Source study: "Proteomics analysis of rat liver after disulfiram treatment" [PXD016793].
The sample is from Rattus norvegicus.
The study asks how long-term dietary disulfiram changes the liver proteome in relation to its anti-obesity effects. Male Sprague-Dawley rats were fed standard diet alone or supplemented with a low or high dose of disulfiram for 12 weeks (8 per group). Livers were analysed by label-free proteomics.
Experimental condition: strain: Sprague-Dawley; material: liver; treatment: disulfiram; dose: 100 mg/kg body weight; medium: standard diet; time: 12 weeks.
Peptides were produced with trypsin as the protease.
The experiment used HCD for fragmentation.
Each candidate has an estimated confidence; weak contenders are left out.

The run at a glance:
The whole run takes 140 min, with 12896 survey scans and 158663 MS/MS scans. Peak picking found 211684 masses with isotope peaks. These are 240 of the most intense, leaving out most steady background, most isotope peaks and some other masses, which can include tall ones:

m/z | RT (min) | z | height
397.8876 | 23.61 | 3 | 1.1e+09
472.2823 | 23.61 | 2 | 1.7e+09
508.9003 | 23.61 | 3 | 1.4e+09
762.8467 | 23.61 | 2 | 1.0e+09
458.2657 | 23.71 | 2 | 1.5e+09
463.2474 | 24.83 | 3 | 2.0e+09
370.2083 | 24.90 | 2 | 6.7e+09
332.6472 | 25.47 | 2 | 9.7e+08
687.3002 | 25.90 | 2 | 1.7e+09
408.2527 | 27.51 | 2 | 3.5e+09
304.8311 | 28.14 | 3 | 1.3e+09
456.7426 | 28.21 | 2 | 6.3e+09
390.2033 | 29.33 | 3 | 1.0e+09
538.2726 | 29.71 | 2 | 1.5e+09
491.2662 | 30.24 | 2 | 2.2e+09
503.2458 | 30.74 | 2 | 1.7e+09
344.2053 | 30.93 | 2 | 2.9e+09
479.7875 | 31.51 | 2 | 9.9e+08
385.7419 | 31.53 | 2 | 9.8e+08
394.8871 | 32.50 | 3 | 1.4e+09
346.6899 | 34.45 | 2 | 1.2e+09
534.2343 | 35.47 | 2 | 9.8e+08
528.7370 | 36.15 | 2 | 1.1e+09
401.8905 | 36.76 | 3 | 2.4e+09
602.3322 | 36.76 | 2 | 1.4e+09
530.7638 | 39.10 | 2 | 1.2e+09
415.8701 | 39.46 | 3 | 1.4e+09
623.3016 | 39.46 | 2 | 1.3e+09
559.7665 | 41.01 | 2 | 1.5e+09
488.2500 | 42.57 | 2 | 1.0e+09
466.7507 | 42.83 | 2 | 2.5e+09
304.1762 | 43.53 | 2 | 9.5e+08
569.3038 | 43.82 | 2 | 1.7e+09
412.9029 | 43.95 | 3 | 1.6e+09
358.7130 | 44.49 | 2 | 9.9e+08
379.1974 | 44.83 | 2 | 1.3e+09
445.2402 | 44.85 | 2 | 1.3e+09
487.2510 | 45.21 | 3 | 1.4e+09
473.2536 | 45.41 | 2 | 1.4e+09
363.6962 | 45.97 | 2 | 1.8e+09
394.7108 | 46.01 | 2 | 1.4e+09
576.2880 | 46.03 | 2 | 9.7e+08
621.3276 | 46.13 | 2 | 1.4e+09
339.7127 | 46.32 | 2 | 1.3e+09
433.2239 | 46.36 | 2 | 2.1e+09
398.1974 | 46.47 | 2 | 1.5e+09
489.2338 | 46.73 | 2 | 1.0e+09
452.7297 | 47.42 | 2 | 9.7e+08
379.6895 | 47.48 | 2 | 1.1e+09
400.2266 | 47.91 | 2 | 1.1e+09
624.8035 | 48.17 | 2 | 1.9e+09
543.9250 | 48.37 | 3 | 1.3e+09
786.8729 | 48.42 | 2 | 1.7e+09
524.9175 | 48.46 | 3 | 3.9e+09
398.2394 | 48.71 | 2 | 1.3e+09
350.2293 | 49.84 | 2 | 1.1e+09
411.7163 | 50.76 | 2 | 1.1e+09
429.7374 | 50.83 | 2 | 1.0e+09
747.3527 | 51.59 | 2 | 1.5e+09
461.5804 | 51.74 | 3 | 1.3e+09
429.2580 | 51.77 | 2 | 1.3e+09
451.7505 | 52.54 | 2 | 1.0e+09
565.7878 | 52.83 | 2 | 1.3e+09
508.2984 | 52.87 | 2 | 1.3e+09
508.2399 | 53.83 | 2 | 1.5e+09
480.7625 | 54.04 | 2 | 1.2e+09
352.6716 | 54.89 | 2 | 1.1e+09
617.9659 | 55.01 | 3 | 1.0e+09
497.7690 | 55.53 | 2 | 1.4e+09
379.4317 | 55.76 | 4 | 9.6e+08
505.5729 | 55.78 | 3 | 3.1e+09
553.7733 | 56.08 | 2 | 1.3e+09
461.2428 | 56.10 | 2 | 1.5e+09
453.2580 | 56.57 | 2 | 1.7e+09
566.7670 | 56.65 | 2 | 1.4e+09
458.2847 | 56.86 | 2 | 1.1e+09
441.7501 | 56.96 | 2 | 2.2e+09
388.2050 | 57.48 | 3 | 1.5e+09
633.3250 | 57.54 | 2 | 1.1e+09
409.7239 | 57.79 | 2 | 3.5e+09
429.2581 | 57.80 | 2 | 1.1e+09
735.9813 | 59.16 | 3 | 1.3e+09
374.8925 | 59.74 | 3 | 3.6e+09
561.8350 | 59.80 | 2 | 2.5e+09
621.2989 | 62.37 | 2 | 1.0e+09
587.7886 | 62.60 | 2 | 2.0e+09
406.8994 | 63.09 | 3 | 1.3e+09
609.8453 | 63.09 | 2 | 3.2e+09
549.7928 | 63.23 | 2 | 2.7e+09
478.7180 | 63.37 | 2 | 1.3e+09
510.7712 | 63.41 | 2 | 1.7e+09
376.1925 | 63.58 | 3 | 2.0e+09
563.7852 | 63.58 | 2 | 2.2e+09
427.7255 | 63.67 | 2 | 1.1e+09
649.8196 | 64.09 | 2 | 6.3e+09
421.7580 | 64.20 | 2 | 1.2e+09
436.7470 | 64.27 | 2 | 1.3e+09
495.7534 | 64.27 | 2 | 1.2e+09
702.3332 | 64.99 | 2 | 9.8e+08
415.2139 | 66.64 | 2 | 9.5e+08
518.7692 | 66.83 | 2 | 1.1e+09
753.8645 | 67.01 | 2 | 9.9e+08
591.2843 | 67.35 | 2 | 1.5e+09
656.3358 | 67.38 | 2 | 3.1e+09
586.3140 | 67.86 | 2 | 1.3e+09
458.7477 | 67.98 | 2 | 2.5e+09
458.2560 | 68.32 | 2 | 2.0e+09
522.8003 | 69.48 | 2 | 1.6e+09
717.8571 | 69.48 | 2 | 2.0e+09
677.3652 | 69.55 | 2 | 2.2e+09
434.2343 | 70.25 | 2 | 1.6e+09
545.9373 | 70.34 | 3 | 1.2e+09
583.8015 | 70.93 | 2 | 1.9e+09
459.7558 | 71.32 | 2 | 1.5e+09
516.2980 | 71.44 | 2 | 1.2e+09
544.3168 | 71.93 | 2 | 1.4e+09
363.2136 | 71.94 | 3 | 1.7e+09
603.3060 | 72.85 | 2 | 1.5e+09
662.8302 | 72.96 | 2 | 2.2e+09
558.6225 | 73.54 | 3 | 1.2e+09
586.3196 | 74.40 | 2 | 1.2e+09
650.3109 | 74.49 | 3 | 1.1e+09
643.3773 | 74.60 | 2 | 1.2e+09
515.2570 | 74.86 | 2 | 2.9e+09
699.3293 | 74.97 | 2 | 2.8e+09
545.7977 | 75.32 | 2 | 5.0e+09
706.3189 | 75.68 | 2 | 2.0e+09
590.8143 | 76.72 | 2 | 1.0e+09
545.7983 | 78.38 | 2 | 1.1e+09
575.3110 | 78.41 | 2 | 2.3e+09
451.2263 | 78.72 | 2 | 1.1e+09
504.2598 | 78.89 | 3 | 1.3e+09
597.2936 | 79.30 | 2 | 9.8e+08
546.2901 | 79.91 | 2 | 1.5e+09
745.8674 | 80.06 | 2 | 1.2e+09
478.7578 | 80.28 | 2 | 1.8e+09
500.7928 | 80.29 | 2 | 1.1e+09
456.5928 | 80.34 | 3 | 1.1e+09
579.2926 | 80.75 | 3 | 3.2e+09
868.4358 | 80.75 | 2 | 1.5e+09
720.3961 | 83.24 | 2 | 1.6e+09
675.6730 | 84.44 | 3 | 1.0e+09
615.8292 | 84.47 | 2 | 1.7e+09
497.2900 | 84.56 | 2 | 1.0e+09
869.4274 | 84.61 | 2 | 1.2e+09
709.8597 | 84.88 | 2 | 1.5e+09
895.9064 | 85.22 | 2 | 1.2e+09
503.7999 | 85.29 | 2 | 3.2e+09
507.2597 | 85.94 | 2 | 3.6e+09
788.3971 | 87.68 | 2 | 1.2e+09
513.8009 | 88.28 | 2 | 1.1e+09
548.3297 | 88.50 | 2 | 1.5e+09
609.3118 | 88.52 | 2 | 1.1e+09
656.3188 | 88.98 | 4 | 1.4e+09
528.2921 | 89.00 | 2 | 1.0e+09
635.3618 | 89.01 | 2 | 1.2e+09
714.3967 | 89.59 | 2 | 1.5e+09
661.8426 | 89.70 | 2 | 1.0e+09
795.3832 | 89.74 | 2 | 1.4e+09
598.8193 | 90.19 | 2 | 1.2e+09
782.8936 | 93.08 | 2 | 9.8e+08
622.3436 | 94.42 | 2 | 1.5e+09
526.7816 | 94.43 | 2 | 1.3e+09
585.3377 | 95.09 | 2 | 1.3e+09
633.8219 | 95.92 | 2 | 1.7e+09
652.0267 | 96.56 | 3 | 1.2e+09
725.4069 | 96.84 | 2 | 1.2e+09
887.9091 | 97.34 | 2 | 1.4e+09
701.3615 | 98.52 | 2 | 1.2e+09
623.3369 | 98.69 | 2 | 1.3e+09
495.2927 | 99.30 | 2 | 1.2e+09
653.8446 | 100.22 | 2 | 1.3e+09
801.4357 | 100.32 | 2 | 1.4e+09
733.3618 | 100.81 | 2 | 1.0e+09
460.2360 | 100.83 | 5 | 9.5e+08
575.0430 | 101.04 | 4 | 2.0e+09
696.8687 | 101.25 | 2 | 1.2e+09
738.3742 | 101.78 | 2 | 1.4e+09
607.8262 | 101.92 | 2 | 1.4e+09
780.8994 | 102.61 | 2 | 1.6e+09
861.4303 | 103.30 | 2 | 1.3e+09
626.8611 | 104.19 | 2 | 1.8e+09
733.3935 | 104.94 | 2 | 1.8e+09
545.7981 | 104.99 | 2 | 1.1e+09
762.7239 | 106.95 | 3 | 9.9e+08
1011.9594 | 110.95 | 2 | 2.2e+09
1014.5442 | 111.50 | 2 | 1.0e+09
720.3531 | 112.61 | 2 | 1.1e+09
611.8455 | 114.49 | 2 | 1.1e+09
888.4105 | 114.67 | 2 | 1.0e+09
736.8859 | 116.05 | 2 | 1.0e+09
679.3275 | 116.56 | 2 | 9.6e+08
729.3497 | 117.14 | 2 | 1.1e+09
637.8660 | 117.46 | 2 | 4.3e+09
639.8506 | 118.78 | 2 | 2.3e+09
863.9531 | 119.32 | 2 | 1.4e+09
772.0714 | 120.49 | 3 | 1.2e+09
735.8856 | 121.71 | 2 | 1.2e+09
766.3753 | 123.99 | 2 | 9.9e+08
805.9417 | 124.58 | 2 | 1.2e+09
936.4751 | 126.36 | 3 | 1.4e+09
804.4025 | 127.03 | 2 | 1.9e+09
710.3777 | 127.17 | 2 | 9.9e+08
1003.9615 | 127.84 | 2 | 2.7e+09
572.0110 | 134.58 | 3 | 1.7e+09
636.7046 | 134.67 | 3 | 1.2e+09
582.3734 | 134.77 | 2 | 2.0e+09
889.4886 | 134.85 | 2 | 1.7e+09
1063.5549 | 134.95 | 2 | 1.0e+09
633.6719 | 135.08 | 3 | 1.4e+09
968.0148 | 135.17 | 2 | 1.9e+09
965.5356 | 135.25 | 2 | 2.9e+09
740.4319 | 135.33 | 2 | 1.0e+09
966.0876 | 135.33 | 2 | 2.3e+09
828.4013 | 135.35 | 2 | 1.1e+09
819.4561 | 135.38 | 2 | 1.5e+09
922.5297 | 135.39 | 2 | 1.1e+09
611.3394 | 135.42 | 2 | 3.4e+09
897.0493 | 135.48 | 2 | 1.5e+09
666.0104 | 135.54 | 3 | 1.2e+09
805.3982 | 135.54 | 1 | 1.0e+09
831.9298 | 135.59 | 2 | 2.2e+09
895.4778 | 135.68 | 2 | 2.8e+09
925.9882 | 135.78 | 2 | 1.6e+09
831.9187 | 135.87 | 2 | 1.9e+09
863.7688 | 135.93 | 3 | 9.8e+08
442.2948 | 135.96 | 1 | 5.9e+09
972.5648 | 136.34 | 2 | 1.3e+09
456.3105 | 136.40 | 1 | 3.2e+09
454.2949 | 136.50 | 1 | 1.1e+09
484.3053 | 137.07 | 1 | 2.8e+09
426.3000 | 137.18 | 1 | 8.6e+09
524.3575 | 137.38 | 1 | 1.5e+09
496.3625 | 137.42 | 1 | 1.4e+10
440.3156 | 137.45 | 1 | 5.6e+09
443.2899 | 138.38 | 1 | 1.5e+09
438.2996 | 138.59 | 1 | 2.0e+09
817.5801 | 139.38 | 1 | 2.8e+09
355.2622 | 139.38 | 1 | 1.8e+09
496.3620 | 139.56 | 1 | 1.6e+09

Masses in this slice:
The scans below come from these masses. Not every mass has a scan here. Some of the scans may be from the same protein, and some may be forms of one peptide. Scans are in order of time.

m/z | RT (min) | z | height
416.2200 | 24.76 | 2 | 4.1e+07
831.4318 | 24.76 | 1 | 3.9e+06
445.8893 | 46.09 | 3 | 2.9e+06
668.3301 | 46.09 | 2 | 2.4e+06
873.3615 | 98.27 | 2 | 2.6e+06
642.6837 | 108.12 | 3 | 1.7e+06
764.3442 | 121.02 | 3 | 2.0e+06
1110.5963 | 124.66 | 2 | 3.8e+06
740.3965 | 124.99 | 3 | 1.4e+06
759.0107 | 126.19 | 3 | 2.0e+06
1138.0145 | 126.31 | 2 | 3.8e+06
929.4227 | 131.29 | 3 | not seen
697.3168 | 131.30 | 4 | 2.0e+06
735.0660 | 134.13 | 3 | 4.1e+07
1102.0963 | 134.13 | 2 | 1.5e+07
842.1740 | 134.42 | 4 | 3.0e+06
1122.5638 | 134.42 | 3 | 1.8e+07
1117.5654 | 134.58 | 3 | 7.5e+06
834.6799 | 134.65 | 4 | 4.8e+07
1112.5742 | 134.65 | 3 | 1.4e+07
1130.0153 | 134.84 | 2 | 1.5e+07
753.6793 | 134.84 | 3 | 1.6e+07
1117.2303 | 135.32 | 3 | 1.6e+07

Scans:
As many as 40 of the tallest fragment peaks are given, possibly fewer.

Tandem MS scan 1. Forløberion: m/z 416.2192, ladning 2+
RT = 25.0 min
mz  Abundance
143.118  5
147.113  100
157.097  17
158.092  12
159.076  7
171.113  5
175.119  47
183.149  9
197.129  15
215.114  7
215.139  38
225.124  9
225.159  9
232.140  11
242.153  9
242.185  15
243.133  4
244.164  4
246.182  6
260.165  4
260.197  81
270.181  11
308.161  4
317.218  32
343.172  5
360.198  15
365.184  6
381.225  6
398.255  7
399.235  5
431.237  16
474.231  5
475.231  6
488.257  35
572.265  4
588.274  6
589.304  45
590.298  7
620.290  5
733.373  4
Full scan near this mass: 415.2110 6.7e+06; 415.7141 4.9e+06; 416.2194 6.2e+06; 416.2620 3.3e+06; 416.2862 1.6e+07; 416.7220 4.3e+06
Annotation: 175.12 = y1, 232.14 = y2, 360.20 = y3, 431.24 = y4, 488.26 = y5, 589.30 = y6, 243.13 = b2, 158.09 = y1-NH3, 215.11 = y2-NH3, 343.17 = y3-NH3, 225.12 = b2-H2O, 215.14 = a2
Suggested sequence: ELTGAQGR (confidence 99%)

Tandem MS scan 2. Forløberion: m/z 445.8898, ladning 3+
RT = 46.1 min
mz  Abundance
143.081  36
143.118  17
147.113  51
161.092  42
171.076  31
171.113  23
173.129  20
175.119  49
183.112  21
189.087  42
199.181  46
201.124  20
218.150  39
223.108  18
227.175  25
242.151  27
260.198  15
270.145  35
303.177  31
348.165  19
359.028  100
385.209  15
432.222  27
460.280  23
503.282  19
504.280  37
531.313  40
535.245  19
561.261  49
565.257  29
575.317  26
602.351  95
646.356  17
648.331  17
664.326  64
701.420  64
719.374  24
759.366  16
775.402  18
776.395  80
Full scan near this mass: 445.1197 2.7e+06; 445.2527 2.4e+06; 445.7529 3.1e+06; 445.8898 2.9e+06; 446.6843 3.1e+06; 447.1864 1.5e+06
Annotation: 175.12 = y1, 303.18 = y2, 432.22 = y3, 561.26 = y4, 575.32 = b5, 646.36 = b6, 775.40 = b7
Suggested sequence: KLFADAEEEQR (confidence 99%)

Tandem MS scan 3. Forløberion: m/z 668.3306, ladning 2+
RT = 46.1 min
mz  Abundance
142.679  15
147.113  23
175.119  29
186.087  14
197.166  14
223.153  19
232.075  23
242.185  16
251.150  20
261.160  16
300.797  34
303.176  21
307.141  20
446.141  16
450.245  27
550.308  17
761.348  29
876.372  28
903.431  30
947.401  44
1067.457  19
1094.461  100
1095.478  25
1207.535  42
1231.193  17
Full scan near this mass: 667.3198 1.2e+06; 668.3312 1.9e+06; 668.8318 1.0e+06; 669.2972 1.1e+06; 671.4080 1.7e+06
Annotation: 175.12 = y1, 303.18 = y2, 761.35 = y6, 876.37 = y7, 947.40 = y8, 1094.46 = y9, 1207.54 = y10, 242.19 = b2, 261.16 = int LF
Suggested sequence: KLFADAEEEQR (confidence 99%)

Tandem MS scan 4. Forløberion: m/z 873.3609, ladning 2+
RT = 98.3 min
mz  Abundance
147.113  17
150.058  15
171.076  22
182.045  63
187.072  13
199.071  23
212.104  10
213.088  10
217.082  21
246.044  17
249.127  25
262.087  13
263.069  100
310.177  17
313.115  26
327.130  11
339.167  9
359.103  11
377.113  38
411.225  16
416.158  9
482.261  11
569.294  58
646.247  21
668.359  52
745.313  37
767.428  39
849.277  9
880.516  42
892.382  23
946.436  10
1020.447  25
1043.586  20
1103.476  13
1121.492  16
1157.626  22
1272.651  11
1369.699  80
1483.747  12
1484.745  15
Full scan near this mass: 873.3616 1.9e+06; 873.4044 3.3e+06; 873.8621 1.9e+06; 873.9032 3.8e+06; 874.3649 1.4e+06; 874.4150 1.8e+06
Annotation: 150.06 = y1, 249.13 = y2, 416.16 = b3, 646.25 = b5, 745.31 = b6, 892.38 = b7, 1020.45 = b8, 1121.49 = b9, 1103.48 = b9-H2O
Suggested sequence: DYHTEVFQTC[Carbamidomethyl]SEVM (confidence 99%)

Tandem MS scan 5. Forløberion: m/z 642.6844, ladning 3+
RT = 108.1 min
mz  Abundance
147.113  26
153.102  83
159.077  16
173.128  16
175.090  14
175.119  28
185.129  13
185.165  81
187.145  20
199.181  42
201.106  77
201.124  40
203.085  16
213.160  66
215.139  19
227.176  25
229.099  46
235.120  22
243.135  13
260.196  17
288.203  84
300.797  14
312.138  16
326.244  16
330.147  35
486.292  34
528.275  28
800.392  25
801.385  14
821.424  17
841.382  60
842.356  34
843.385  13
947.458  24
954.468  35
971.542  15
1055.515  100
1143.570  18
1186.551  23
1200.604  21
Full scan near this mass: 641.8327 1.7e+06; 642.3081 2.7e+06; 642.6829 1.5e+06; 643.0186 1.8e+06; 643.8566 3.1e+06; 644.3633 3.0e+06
Annotation: 147.11 = y1, 260.20 = y2, 800.39 = y7, 947.46 = y8, 1143.57 = y10, 1200.60 = y11, 213.16 = b2, 326.24 = b3, 185.17 = a2
Suggested sequence: VIIISAEGPVFSSGH[Carbamidomethyl]DLK (confidence 35%)

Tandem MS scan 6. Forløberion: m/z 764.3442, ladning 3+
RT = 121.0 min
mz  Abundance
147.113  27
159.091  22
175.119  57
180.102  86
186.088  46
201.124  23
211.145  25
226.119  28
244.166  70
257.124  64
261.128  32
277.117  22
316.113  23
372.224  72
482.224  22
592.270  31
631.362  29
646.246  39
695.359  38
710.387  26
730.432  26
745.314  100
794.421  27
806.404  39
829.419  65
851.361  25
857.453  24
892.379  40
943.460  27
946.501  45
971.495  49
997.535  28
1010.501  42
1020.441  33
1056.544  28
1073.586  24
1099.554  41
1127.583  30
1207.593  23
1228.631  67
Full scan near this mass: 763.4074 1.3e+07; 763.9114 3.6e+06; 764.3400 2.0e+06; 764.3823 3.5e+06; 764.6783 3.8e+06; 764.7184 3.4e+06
Relative to scan 4, the neutral mass is about 545.30 Da heavier. Shared peaks include that scan's b5, b6, b7 and b8. Moved by the same mass: scan 4's y1 to 695.36 (y5 here), y2 to 794.42 (y6 here).
Annotation: 175.12 = y1, 695.36 = y5, 794.42 = y6, 1010.50 = y8, 646.25 = b5, 745.31 = b6, 892.38 = b7, 1020.44 = b8, 631.36 = y5-CH4SO, 730.43 = y6-CH4SO, 946.50 = y8-CH4SO
Suggested sequence: DYHTEVFQTC[Carbamidomethyl]SEVM[Oxidation]M[Oxidation]LIR (confidence 90%)
Looks chimeric with: LM[Oxidation]NESLM[Oxidation]LVTALNPHIGYDK, charge 3, m/z 764.39; its peaks: 147.11 = y1, 261.13 = b2, 482.22 = y4, 829.42 = y7, 851.36 = b7, 943.46 = y8, 1056.54 = y9, 1127.58 = y10, 1228.63 = y11

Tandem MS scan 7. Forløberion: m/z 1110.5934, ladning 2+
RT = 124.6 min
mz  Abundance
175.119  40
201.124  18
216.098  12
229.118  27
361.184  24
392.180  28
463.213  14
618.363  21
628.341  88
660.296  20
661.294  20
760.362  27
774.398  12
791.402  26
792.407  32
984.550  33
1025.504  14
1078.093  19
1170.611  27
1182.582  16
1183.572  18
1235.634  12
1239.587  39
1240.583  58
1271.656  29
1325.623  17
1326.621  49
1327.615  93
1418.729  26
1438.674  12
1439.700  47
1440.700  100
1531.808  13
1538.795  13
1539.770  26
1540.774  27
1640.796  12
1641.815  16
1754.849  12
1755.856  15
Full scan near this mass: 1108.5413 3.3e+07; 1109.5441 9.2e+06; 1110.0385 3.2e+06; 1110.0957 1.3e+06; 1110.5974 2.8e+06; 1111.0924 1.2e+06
Annotation: 175.12 = y1, 984.55 = y9, 1170.61 = y11, 1271.66 = y12, 1418.73 = y13, 1531.81 = y14, 1235.63 = b11, 1078.09 = parent-CH4SO 2+
Suggested sequence: KVALEM[Oxidation]LFTGEPISAQEALR selected as M+1 (confidence 90%)

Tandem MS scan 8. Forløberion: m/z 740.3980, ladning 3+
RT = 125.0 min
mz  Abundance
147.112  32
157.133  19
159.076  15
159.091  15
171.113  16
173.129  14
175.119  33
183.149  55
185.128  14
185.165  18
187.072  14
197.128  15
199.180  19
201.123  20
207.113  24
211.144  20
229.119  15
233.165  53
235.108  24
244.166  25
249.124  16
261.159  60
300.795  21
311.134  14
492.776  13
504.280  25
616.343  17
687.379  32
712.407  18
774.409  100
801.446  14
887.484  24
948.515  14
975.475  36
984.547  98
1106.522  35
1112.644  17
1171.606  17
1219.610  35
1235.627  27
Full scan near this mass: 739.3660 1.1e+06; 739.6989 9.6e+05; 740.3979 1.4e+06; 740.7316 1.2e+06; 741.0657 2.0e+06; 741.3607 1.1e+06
Annotation: 175.12 = y1, 616.34 = y5, 687.38 = y6, 774.41 = y7, 887.48 = y8, 984.55 = y9, 492.78 = y9 2+, 801.45 = b7, 948.52 = b8, 1235.63 = b11, 211.14 = b2-NH3
Suggested sequence: KVALEM[Oxidation]LFTGEPISAQEALR (confidence 90%)

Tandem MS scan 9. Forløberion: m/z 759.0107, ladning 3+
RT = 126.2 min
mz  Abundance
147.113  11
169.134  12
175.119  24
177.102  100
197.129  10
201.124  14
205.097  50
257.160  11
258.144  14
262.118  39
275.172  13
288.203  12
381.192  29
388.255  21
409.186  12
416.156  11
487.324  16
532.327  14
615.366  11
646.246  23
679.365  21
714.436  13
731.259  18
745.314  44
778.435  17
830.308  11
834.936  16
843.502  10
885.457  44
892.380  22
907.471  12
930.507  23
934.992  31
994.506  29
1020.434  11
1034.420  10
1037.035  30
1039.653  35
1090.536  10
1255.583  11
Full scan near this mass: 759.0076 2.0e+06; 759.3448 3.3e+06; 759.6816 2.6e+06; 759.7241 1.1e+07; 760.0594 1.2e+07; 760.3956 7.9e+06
Against scan 6, the neutral mass is about 16.00 Da lighter. Recurring here: scan 6's b5, b6, b7, b8 and y1. Moved by the same mass: that scan's y5 to 679.37, y6 to 778.44, y8 to 994.51.
Annotation: 175.12 = y1, 288.20 = y2, 532.33 = y4, 679.37 = y5, 778.44 = y6, 907.47 = y7, 994.51 = y8, 1255.58 = y10, 416.16 = b3, 646.25 = b5, 745.31 = b6, 892.38 = b7, 1020.43 = b8, 615.37 = y5-CH4SO, 714.44 = y6-CH4SO, 930.51 = y8-CH4SO, 1090.54 = y9-CH4SO
Suggested sequence: DYHTEVFQTC[Carbamidomethyl]SEVM[Oxidation]MLIR (confidence 95%)

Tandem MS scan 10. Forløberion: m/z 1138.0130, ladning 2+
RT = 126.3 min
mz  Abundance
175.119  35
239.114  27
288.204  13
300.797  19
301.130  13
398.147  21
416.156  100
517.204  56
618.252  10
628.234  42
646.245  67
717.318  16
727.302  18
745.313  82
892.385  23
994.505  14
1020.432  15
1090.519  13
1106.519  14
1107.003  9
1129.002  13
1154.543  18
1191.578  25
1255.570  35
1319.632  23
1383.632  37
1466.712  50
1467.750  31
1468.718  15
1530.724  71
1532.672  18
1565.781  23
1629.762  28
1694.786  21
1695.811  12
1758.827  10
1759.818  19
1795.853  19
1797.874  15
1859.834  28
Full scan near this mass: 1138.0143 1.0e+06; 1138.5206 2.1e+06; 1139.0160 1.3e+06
The same neutral mass as scan 9, at another charge and at about the same time. Shared peaks include that scan's b5, b6, b7, b8, y1, y2, y8 and y10.
Annotation: 175.12 = y1, 288.20 = y2, 994.51 = y8, 1154.54 = y9, 1255.57 = y10, 1383.63 = y11, 1530.72 = y12, 1629.76 = y13, 1758.83 = y14, 1859.83 = y15, 416.16 = b3, 517.20 = b4, 646.25 = b5, 745.31 = b6, 892.39 = b7, 1020.43 = b8, 1191.58 = y10-CH4SO, 1466.71 = y12-CH4SO, 1565.78 = y13-CH4SO, 398.15 = b3-H2O, 628.23 = b5-H2O, 727.30 = b6-H2O, 618.25 = a5, 717.32 = a6, 1129.00 = parent-H2O 2+, 239.11 = int HT, 301.13 = int YH, 1759.82 = y14 isotope
Suggested sequence: DYHTEVFQTC[Carbamidomethyl]SEVM[Oxidation]MLIR (confidence 65%); alternatively DYHTEVFQTC[Carbamidomethyl]SEVMM[Oxidation]LIR (confidence 35%)
Localization is not certain.

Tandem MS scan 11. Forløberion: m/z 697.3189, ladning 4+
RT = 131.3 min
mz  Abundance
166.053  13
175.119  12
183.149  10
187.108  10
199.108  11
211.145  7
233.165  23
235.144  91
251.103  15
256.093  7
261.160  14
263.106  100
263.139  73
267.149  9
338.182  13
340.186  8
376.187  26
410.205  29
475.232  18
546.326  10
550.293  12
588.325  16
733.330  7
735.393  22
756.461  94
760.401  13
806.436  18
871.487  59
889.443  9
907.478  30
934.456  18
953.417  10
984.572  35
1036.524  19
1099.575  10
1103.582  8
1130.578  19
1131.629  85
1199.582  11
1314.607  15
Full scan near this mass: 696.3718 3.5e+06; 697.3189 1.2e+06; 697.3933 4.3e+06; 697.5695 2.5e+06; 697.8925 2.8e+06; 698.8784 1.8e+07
Annotation: 175.12 = y1, 338.18 = y2, 588.33 = y4, 735.39 = y5, 806.44 = y6, 907.48 = y7, 1036.52 = y8, 1199.58 = y9, 1314.61 = y10, 733.33 = b6, 953.42 = b8
Suggested sequence: LGDYHFYGFGTDVDYETAFIHYR (confidence 99%)
Looks chimeric with: YVFLDPLAGAVTK, charge 2, m/z 697.39; its peaks: 263.14 = b2, 410.21 = b3, 546.33 = y6, 756.46 = y8, 871.49 = y9, 984.57 = y10

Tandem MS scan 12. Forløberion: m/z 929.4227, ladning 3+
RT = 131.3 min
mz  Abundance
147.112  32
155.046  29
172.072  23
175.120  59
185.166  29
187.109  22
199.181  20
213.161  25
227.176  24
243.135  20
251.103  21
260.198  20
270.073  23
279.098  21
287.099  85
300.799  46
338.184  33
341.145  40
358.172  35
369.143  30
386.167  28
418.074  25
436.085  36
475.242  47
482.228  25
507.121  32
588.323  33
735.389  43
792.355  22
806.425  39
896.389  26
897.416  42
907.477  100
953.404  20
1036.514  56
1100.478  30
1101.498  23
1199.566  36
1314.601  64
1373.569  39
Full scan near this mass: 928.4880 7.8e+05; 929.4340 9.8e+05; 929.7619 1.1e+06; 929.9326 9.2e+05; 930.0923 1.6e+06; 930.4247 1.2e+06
Same neutral mass as scan 11, in a different charge state and at about the same time. Recurring here: scan 11's y2, y4, y5, y6, y7, y8, y9 and y10.
Annotation: 175.12 = y1, 338.18 = y2, 475.24 = y3, 588.32 = y4, 735.39 = y5, 806.43 = y6, 907.48 = y7, 1036.51 = y8, 1199.57 = y9, 1314.60 = y10, 896.39 = b7, 953.40 = b8, 1100.48 = b9, 1373.57 = b12, 251.10 = int DY-CO, 279.10 = int DY
Suggested sequence: LGDYHFYGFGTDVDYETAFIHYR (confidence 99%)

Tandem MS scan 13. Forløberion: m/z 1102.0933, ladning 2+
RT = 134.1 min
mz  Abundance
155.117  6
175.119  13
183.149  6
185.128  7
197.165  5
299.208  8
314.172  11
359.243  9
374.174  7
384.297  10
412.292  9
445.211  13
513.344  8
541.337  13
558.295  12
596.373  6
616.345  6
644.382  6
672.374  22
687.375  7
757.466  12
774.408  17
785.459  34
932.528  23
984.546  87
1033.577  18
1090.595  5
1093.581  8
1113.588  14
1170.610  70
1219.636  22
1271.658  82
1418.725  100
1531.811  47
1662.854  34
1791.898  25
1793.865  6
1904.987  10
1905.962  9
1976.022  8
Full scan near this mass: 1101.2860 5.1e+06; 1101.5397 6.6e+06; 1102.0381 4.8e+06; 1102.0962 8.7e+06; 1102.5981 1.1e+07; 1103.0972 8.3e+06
Relative to scan 8, this peptide measures about 16.00 Da lighter. Shared peaks include scan 8's y1, y5, y6, y7 and y9. Shifted by that mass: scan 8's b7 to 785.46, b8 to 932.53, b11 to 1219.64.
Annotation: 175.12 = y1, 359.24 = y3, 616.35 = y5, 687.38 = y6, 774.41 = y7, 984.55 = y9, 1113.59 = y10, 1170.61 = y11, 1271.66 = y12, 1418.73 = y13, 1531.81 = y14, 1662.85 = y15, 1791.90 = y16, 1904.99 = y17, 1976.02 = y18, 299.21 = b3, 412.29 = b4, 541.34 = b5, 672.37 = b6, 785.46 = b7, 932.53 = b8, 1033.58 = b9, 1090.60 = b10, 1219.64 = b11, 384.30 = a4, 644.38 = a6, 757.47 = a7, 1093.58 = parent-NH3 2+, 185.13 = int AL, 314.17 = int ALE, 374.17 = int LEM, 445.21 = int ALEM
Suggested sequence: KVALEMLFTGEPISAQEALR (confidence 99%)

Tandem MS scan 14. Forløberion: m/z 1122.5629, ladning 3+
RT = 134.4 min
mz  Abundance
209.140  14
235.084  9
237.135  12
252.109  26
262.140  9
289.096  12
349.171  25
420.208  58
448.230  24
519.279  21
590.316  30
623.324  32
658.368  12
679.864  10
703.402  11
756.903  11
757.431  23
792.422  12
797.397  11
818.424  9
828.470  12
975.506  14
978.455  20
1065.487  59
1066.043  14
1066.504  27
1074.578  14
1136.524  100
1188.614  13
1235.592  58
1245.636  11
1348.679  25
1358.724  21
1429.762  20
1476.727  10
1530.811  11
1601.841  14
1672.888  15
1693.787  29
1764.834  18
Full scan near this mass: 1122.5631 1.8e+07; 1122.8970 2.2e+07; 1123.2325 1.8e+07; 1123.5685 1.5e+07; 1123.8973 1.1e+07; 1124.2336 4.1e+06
Annotation: 262.14 = y2, 349.17 = y3, 420.21 = y4, 519.28 = y5, 590.32 = y6, 703.40 = y7, 818.42 = y8, 978.46 = y9, 1065.49 = y10, 1136.52 = y11, 1235.59 = y12, 1348.68 = y13, 1476.73 = y14, 1693.79 = y16, 1764.83 = y17, 252.11 = b2, 448.23 = b4, 658.37 = b6, 757.43 = b7, 828.47 = b8, 975.51 = b9, 1074.58 = b10, 1188.61 = b11, 1245.64 = b12, 623.32 = b12 2+, 1358.72 = b13, 679.86 = b13 2+, 1429.76 = b14, 1530.81 = b15, 1601.84 = b16, 1672.89 = b17, 1066.04 = b21 2+, 235.08 = b2-NH3, 756.90 = b15-H2O 2+, 792.42 = b16-H2O 2+, 289.10 = int C[Carbamidomethyl]Q
Suggested sequence: NHPVPIVAM[Oxidation]VNGLATAAGC[Carbamidomethyl]QLVASC[Carbamidomethyl]DIAVASDK (confidence 99%)

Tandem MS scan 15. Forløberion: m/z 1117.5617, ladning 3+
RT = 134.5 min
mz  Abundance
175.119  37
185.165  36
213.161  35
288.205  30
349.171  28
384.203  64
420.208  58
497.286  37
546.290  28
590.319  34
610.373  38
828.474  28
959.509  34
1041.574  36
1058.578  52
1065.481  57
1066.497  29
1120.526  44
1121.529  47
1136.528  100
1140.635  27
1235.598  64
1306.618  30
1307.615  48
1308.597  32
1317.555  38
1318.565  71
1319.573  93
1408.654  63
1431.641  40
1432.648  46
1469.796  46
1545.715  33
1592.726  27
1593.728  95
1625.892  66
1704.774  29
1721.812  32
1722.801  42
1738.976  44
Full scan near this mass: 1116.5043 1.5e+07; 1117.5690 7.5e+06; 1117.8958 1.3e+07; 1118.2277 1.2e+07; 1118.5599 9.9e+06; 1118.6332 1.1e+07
Annotation: 349.17 = y3, 420.21 = y4, 590.32 = y6, 1065.48 = y10, 1136.53 = y11, 1235.60 = y12, 828.47 = b8, 959.51 = b9, 1058.58 = b10, 1041.57 = b10-NH3
Suggested sequence: NHPVPIVAMVNGLATAAGC[Carbamidomethyl]QLVASC[Carbamidomethyl]DIAVASDK selected as M+1 (confidence 65%); alternatively NHPVPIVAMVN[Deamidated]GLATAAGC[Carbamidomethyl]QLVASC[Carbamidomethyl]DIAVASDK (confidence 15%)
Deamidation and a 13C precursor both add about 1 Da.

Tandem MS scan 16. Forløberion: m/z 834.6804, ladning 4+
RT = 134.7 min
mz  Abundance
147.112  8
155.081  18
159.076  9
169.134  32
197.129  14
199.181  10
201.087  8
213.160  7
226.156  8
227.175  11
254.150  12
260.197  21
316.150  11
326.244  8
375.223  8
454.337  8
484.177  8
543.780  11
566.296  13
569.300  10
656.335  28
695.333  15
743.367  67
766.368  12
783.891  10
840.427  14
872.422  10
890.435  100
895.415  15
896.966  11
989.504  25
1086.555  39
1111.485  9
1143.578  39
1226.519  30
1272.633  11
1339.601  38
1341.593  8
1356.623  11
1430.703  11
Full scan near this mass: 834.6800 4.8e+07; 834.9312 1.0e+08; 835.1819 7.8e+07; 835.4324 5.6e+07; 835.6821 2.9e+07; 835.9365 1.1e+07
Annotation: 147.11 = y1, 260.20 = y2, 375.22 = y3, 569.30 = y5, 656.34 = y6, 743.37 = y7, 890.44 = y8, 989.50 = y9, 1086.56 = y10, 543.78 = y10 2+, 1143.58 = y11, 1272.63 = y12, 1430.70 = y14, 316.15 = b3, 566.30 = b5, 695.33 = b6, 766.37 = b7, 895.42 = b8, 1111.49 = b10, 1226.52 = b11, 1339.60 = b12, 783.89 = b14 2+, 840.43 = b15 2+, 896.97 = b16 2+, 872.42 = y8-H2O, 155.08 = int GP, 159.08 = int SA, 169.13 = int PV-CO, 197.13 = int PV, 199.18 = int IL-CO, 201.09 = int EA, 213.16 = int VI, 227.18 = int IL, 254.15 = int GPV, 326.24 = int VII, 454.34 = int LKVI
Suggested sequence: SDILHEAESEDLKVIIISAEGPVFSSGHDLK (confidence 99%)

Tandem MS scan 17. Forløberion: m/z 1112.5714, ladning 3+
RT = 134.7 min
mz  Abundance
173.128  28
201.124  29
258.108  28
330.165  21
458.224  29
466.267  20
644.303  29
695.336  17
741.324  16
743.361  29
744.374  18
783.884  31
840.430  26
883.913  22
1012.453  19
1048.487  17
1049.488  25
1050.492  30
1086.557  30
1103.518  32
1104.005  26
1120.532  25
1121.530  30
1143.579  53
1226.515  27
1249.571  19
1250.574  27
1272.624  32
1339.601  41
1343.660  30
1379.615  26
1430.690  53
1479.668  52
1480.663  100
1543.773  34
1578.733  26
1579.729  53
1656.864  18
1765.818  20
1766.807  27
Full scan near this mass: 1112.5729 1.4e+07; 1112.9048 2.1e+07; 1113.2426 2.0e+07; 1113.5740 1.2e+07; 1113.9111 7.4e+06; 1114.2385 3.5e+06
Same neutral mass as scan 16, at another charge and at about the same time. The peaks in common include that scan's b12, b14 2+, b15 2+, y7, y10, y11, y12 and y14.
Annotation: 743.36 = y7, 1086.56 = y10, 1143.58 = y11, 1272.62 = y12, 1343.66 = y13, 1430.69 = y14, 1543.77 = y15, 1656.86 = y16, 695.34 = b6, 1226.52 = b11, 1339.60 = b12, 783.88 = b14 2+, 840.43 = b15 2+, 258.11 = int AEG
Suggested sequence: SDILHEAESEDLKVIIISAEGPVFSSGHDLK (confidence 90%)
Looks chimeric with: SLEQWVTEEAGHLC[Carbamidomethyl]DTFAK, charge 2, m/z 1111.02; its peaks: 201.12 = b2, 330.17 = b3, 458.22 = b4, 466.27 = y4, 644.30 = b5, 741.32 = y6, 1048.49 = y9

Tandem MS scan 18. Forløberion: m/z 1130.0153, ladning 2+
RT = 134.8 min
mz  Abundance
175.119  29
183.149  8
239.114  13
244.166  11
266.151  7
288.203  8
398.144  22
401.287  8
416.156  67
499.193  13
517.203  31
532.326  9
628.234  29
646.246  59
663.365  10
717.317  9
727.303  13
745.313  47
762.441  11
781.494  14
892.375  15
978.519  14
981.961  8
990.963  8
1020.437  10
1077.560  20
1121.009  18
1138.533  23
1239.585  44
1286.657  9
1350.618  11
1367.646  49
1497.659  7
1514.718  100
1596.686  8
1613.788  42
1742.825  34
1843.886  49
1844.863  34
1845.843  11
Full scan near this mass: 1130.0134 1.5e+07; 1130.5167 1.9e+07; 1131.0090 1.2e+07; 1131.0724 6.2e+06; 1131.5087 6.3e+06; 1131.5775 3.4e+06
Relative to scan 9, the neutral mass is about 15.99 Da lighter. Shared peaks include that scan's b3, b5, b6, b7, b8, y1, y2 and y4. Moved by the same mass: that scan's y5 to 663.37, y6 to 762.44, y8 to 978.52, y10 to 1239.59.
Annotation: 175.12 = y1, 288.20 = y2, 401.29 = y3, 532.33 = y4, 663.37 = y5, 762.44 = y6, 978.52 = y8, 1138.53 = y9, 1239.59 = y10, 1367.65 = y11, 1514.72 = y12, 1613.79 = y13, 1742.83 = y14, 1843.89 = y15, 990.96 = y16 2+, 416.16 = b3, 517.20 = b4, 646.25 = b5, 745.31 = b6, 892.38 = b7, 1020.44 = b8, 1596.69 = b13, 1350.62 = y11-NH3, 981.96 = y16-H2O 2+, 398.14 = b3-H2O, 499.19 = b4-H2O, 628.23 = b5-H2O, 727.30 = b6-H2O, 717.32 = a6, 1121.01 = parent-H2O 2+, 239.11 = int HT
Suggested sequence: DYHTEVFQTC[Carbamidomethyl]SEVMMLIR (confidence 99%)

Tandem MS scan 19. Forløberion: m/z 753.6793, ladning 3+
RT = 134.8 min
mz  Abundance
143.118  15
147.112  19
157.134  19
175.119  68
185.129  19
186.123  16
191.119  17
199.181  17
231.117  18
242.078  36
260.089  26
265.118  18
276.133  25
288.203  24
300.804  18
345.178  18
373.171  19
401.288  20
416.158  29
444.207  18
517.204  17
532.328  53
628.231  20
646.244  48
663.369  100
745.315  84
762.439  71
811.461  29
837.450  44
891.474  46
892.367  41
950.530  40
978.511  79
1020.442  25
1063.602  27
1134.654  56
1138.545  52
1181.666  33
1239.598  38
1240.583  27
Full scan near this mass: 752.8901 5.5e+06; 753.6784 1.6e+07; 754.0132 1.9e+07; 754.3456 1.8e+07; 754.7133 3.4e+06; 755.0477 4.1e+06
Same neutral mass as scan 18, in a different charge state and at about the same time. Shared peaks include that scan's y2, y3, y4, y5, y6, y8, y9 and y10.
Annotation: 175.12 = y1, 288.20 = y2, 401.29 = y3, 532.33 = y4, 663.37 = y5, 762.44 = y6, 891.47 = y7, 978.51 = y8, 1138.55 = y9, 1239.60 = y10, 416.16 = b3, 517.20 = b4, 646.24 = b5, 745.32 = b6, 1020.44 = b8, 628.23 = b5-H2O, 231.12 = int VM, 276.13 = int FQ
Suggested sequence: DYHTEVFQTC[Carbamidomethyl]SEVMMLIR (confidence 99%)

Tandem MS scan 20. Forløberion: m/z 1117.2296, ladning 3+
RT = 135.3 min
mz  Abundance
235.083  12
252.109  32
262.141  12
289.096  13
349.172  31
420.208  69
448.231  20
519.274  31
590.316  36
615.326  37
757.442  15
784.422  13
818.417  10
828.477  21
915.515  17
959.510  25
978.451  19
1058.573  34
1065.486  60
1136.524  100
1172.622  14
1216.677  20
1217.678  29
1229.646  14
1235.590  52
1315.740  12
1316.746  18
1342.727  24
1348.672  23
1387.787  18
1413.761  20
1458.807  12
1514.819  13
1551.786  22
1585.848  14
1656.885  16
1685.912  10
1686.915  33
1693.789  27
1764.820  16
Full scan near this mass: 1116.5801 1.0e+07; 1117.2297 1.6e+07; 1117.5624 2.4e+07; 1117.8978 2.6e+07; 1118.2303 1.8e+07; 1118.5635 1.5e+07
Compared with scan 14, the neutral mass is about 16.00 Da lighter. Shared peaks include scan 14's y8, y9, y10, y11, y12, y13, y16 and y17. Moved by the same mass, divided by the ion's charge: scan 14's b9 to 959.51, b10 to 1058.57, b11 to 1172.62, b12 to 1229.65, b12 2+ to 615.33.
Annotation: 262.14 = y2, 349.17 = y3, 420.21 = y4, 519.27 = y5, 590.32 = y6, 818.42 = y8, 978.45 = y9, 1065.49 = y10, 1136.52 = y11, 1235.59 = y12, 1348.67 = y13, 1693.79 = y16, 1764.82 = y17, 252.11 = b2, 448.23 = b4, 757.44 = b7, 828.48 = b8, 959.51 = b9, 1058.57 = b10, 1172.62 = b11, 1229.65 = b12, 615.33 = b12 2+, 1342.73 = b13, 1413.76 = b14, 1514.82 = b15, 1585.85 = b16, 1656.89 = b17, 235.08 = b2-NH3, 784.42 = b16-H2O 2+, 289.10 = int C[Carbamidomethyl]Q
Suggested sequence: NHPVPIVAMVNGLATAAGC[Carbamidomethyl]QLVASC[Carbamidomethyl]DIAVASDK (confidence 99%)
Looks chimeric with: GIGNGFPMAAVVTTPEIASSLAK, charge 2, m/z 1116.09; its peaks: 915.52 = y9, 1216.68 = y12, 1315.74 = y13, 1685.91 = y17

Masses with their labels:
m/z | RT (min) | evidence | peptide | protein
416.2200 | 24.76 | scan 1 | ELTGAQGR | Echdc3
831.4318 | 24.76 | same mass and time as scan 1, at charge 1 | ELTGAQGR | Echdc3
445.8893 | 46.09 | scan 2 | KLFADAEEEQR | Nsf
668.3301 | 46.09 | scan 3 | KLFADAEEEQR | Nsf
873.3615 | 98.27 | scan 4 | DYHTEVFQTC[Carbamidomethyl]SEVM | Echdc3
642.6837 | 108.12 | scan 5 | VIIISAEGPVFSSGH[Carbamidomethyl]DLK (only a guess) | Echdc3, if the peptide is right
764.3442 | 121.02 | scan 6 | DYHTEVFQTC[Carbamidomethyl]SEVM[Oxidation]M[Oxidation]LIR | Echdc3
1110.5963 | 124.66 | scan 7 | KVALEM[Oxidation]LFTGEPISAQEALR selected as M+1 | Echdc3
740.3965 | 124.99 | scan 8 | KVALEM[Oxidation]LFTGEPISAQEALR | Echdc3
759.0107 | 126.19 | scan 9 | DYHTEVFQTC[Carbamidomethyl]SEVM[Oxidation]MLIR | Echdc3
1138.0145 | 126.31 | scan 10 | DYHTEVFQTC[Carbamidomethyl]SEVM[Oxidation]MLIR (site uncertain) | Echdc3
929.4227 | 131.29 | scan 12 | LGDYHFYGFGTDVDYETAFIHYR | Sel1l
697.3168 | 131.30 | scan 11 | LGDYHFYGFGTDVDYETAFIHYR | Sel1l
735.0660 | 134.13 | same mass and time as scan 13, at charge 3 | KVALEMLFTGEPISAQEALR | Echdc3
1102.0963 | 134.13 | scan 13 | KVALEMLFTGEPISAQEALR | Echdc3
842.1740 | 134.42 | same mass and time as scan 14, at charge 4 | NHPVPIVAM[Oxidation]VNGLATAAGC[Carbamidomethyl]QLVASC[Carbamidomethyl]DIAVASDK | Echdc3
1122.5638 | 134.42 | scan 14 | NHPVPIVAM[Oxidation]VNGLATAAGC[Carbamidomethyl]QLVASC[Carbamidomethyl]DIAVASDK | Echdc3
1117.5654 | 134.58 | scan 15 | NHPVPIVAMVNGLATAAGC[Carbamidomethyl]QLVASC[Carbamidomethyl]DIAVASDK selected as M+1 (uncertain) | Echdc3
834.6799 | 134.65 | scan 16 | SDILHEAESEDLKVIIISAEGPVFSSGHDLK | Echdc3
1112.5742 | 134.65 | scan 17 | SDILHEAESEDLKVIIISAEGPVFSSGHDLK | Echdc3
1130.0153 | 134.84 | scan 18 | DYHTEVFQTC[Carbamidomethyl]SEVMMLIR | Echdc3
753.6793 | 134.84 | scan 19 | DYHTEVFQTC[Carbamidomethyl]SEVMMLIR | Echdc3
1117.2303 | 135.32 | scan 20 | NHPVPIVAMVNGLATAAGC[Carbamidomethyl]QLVASC[Carbamidomethyl]DIAVASDK | Echdc3

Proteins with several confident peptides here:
- Scans 1, 4, 6, 7, 8, 9, 10, 13, 14, 15, 16, 17, 18, 19 and 20: 6 peptides of Enoyl-CoA hydratase domain-containing protein 3, mitochondrial (Echdc3, Q3MIE0). These scans cover residues 80-169 and 197-216 of its 300 residues. Scan 5 may belong here too.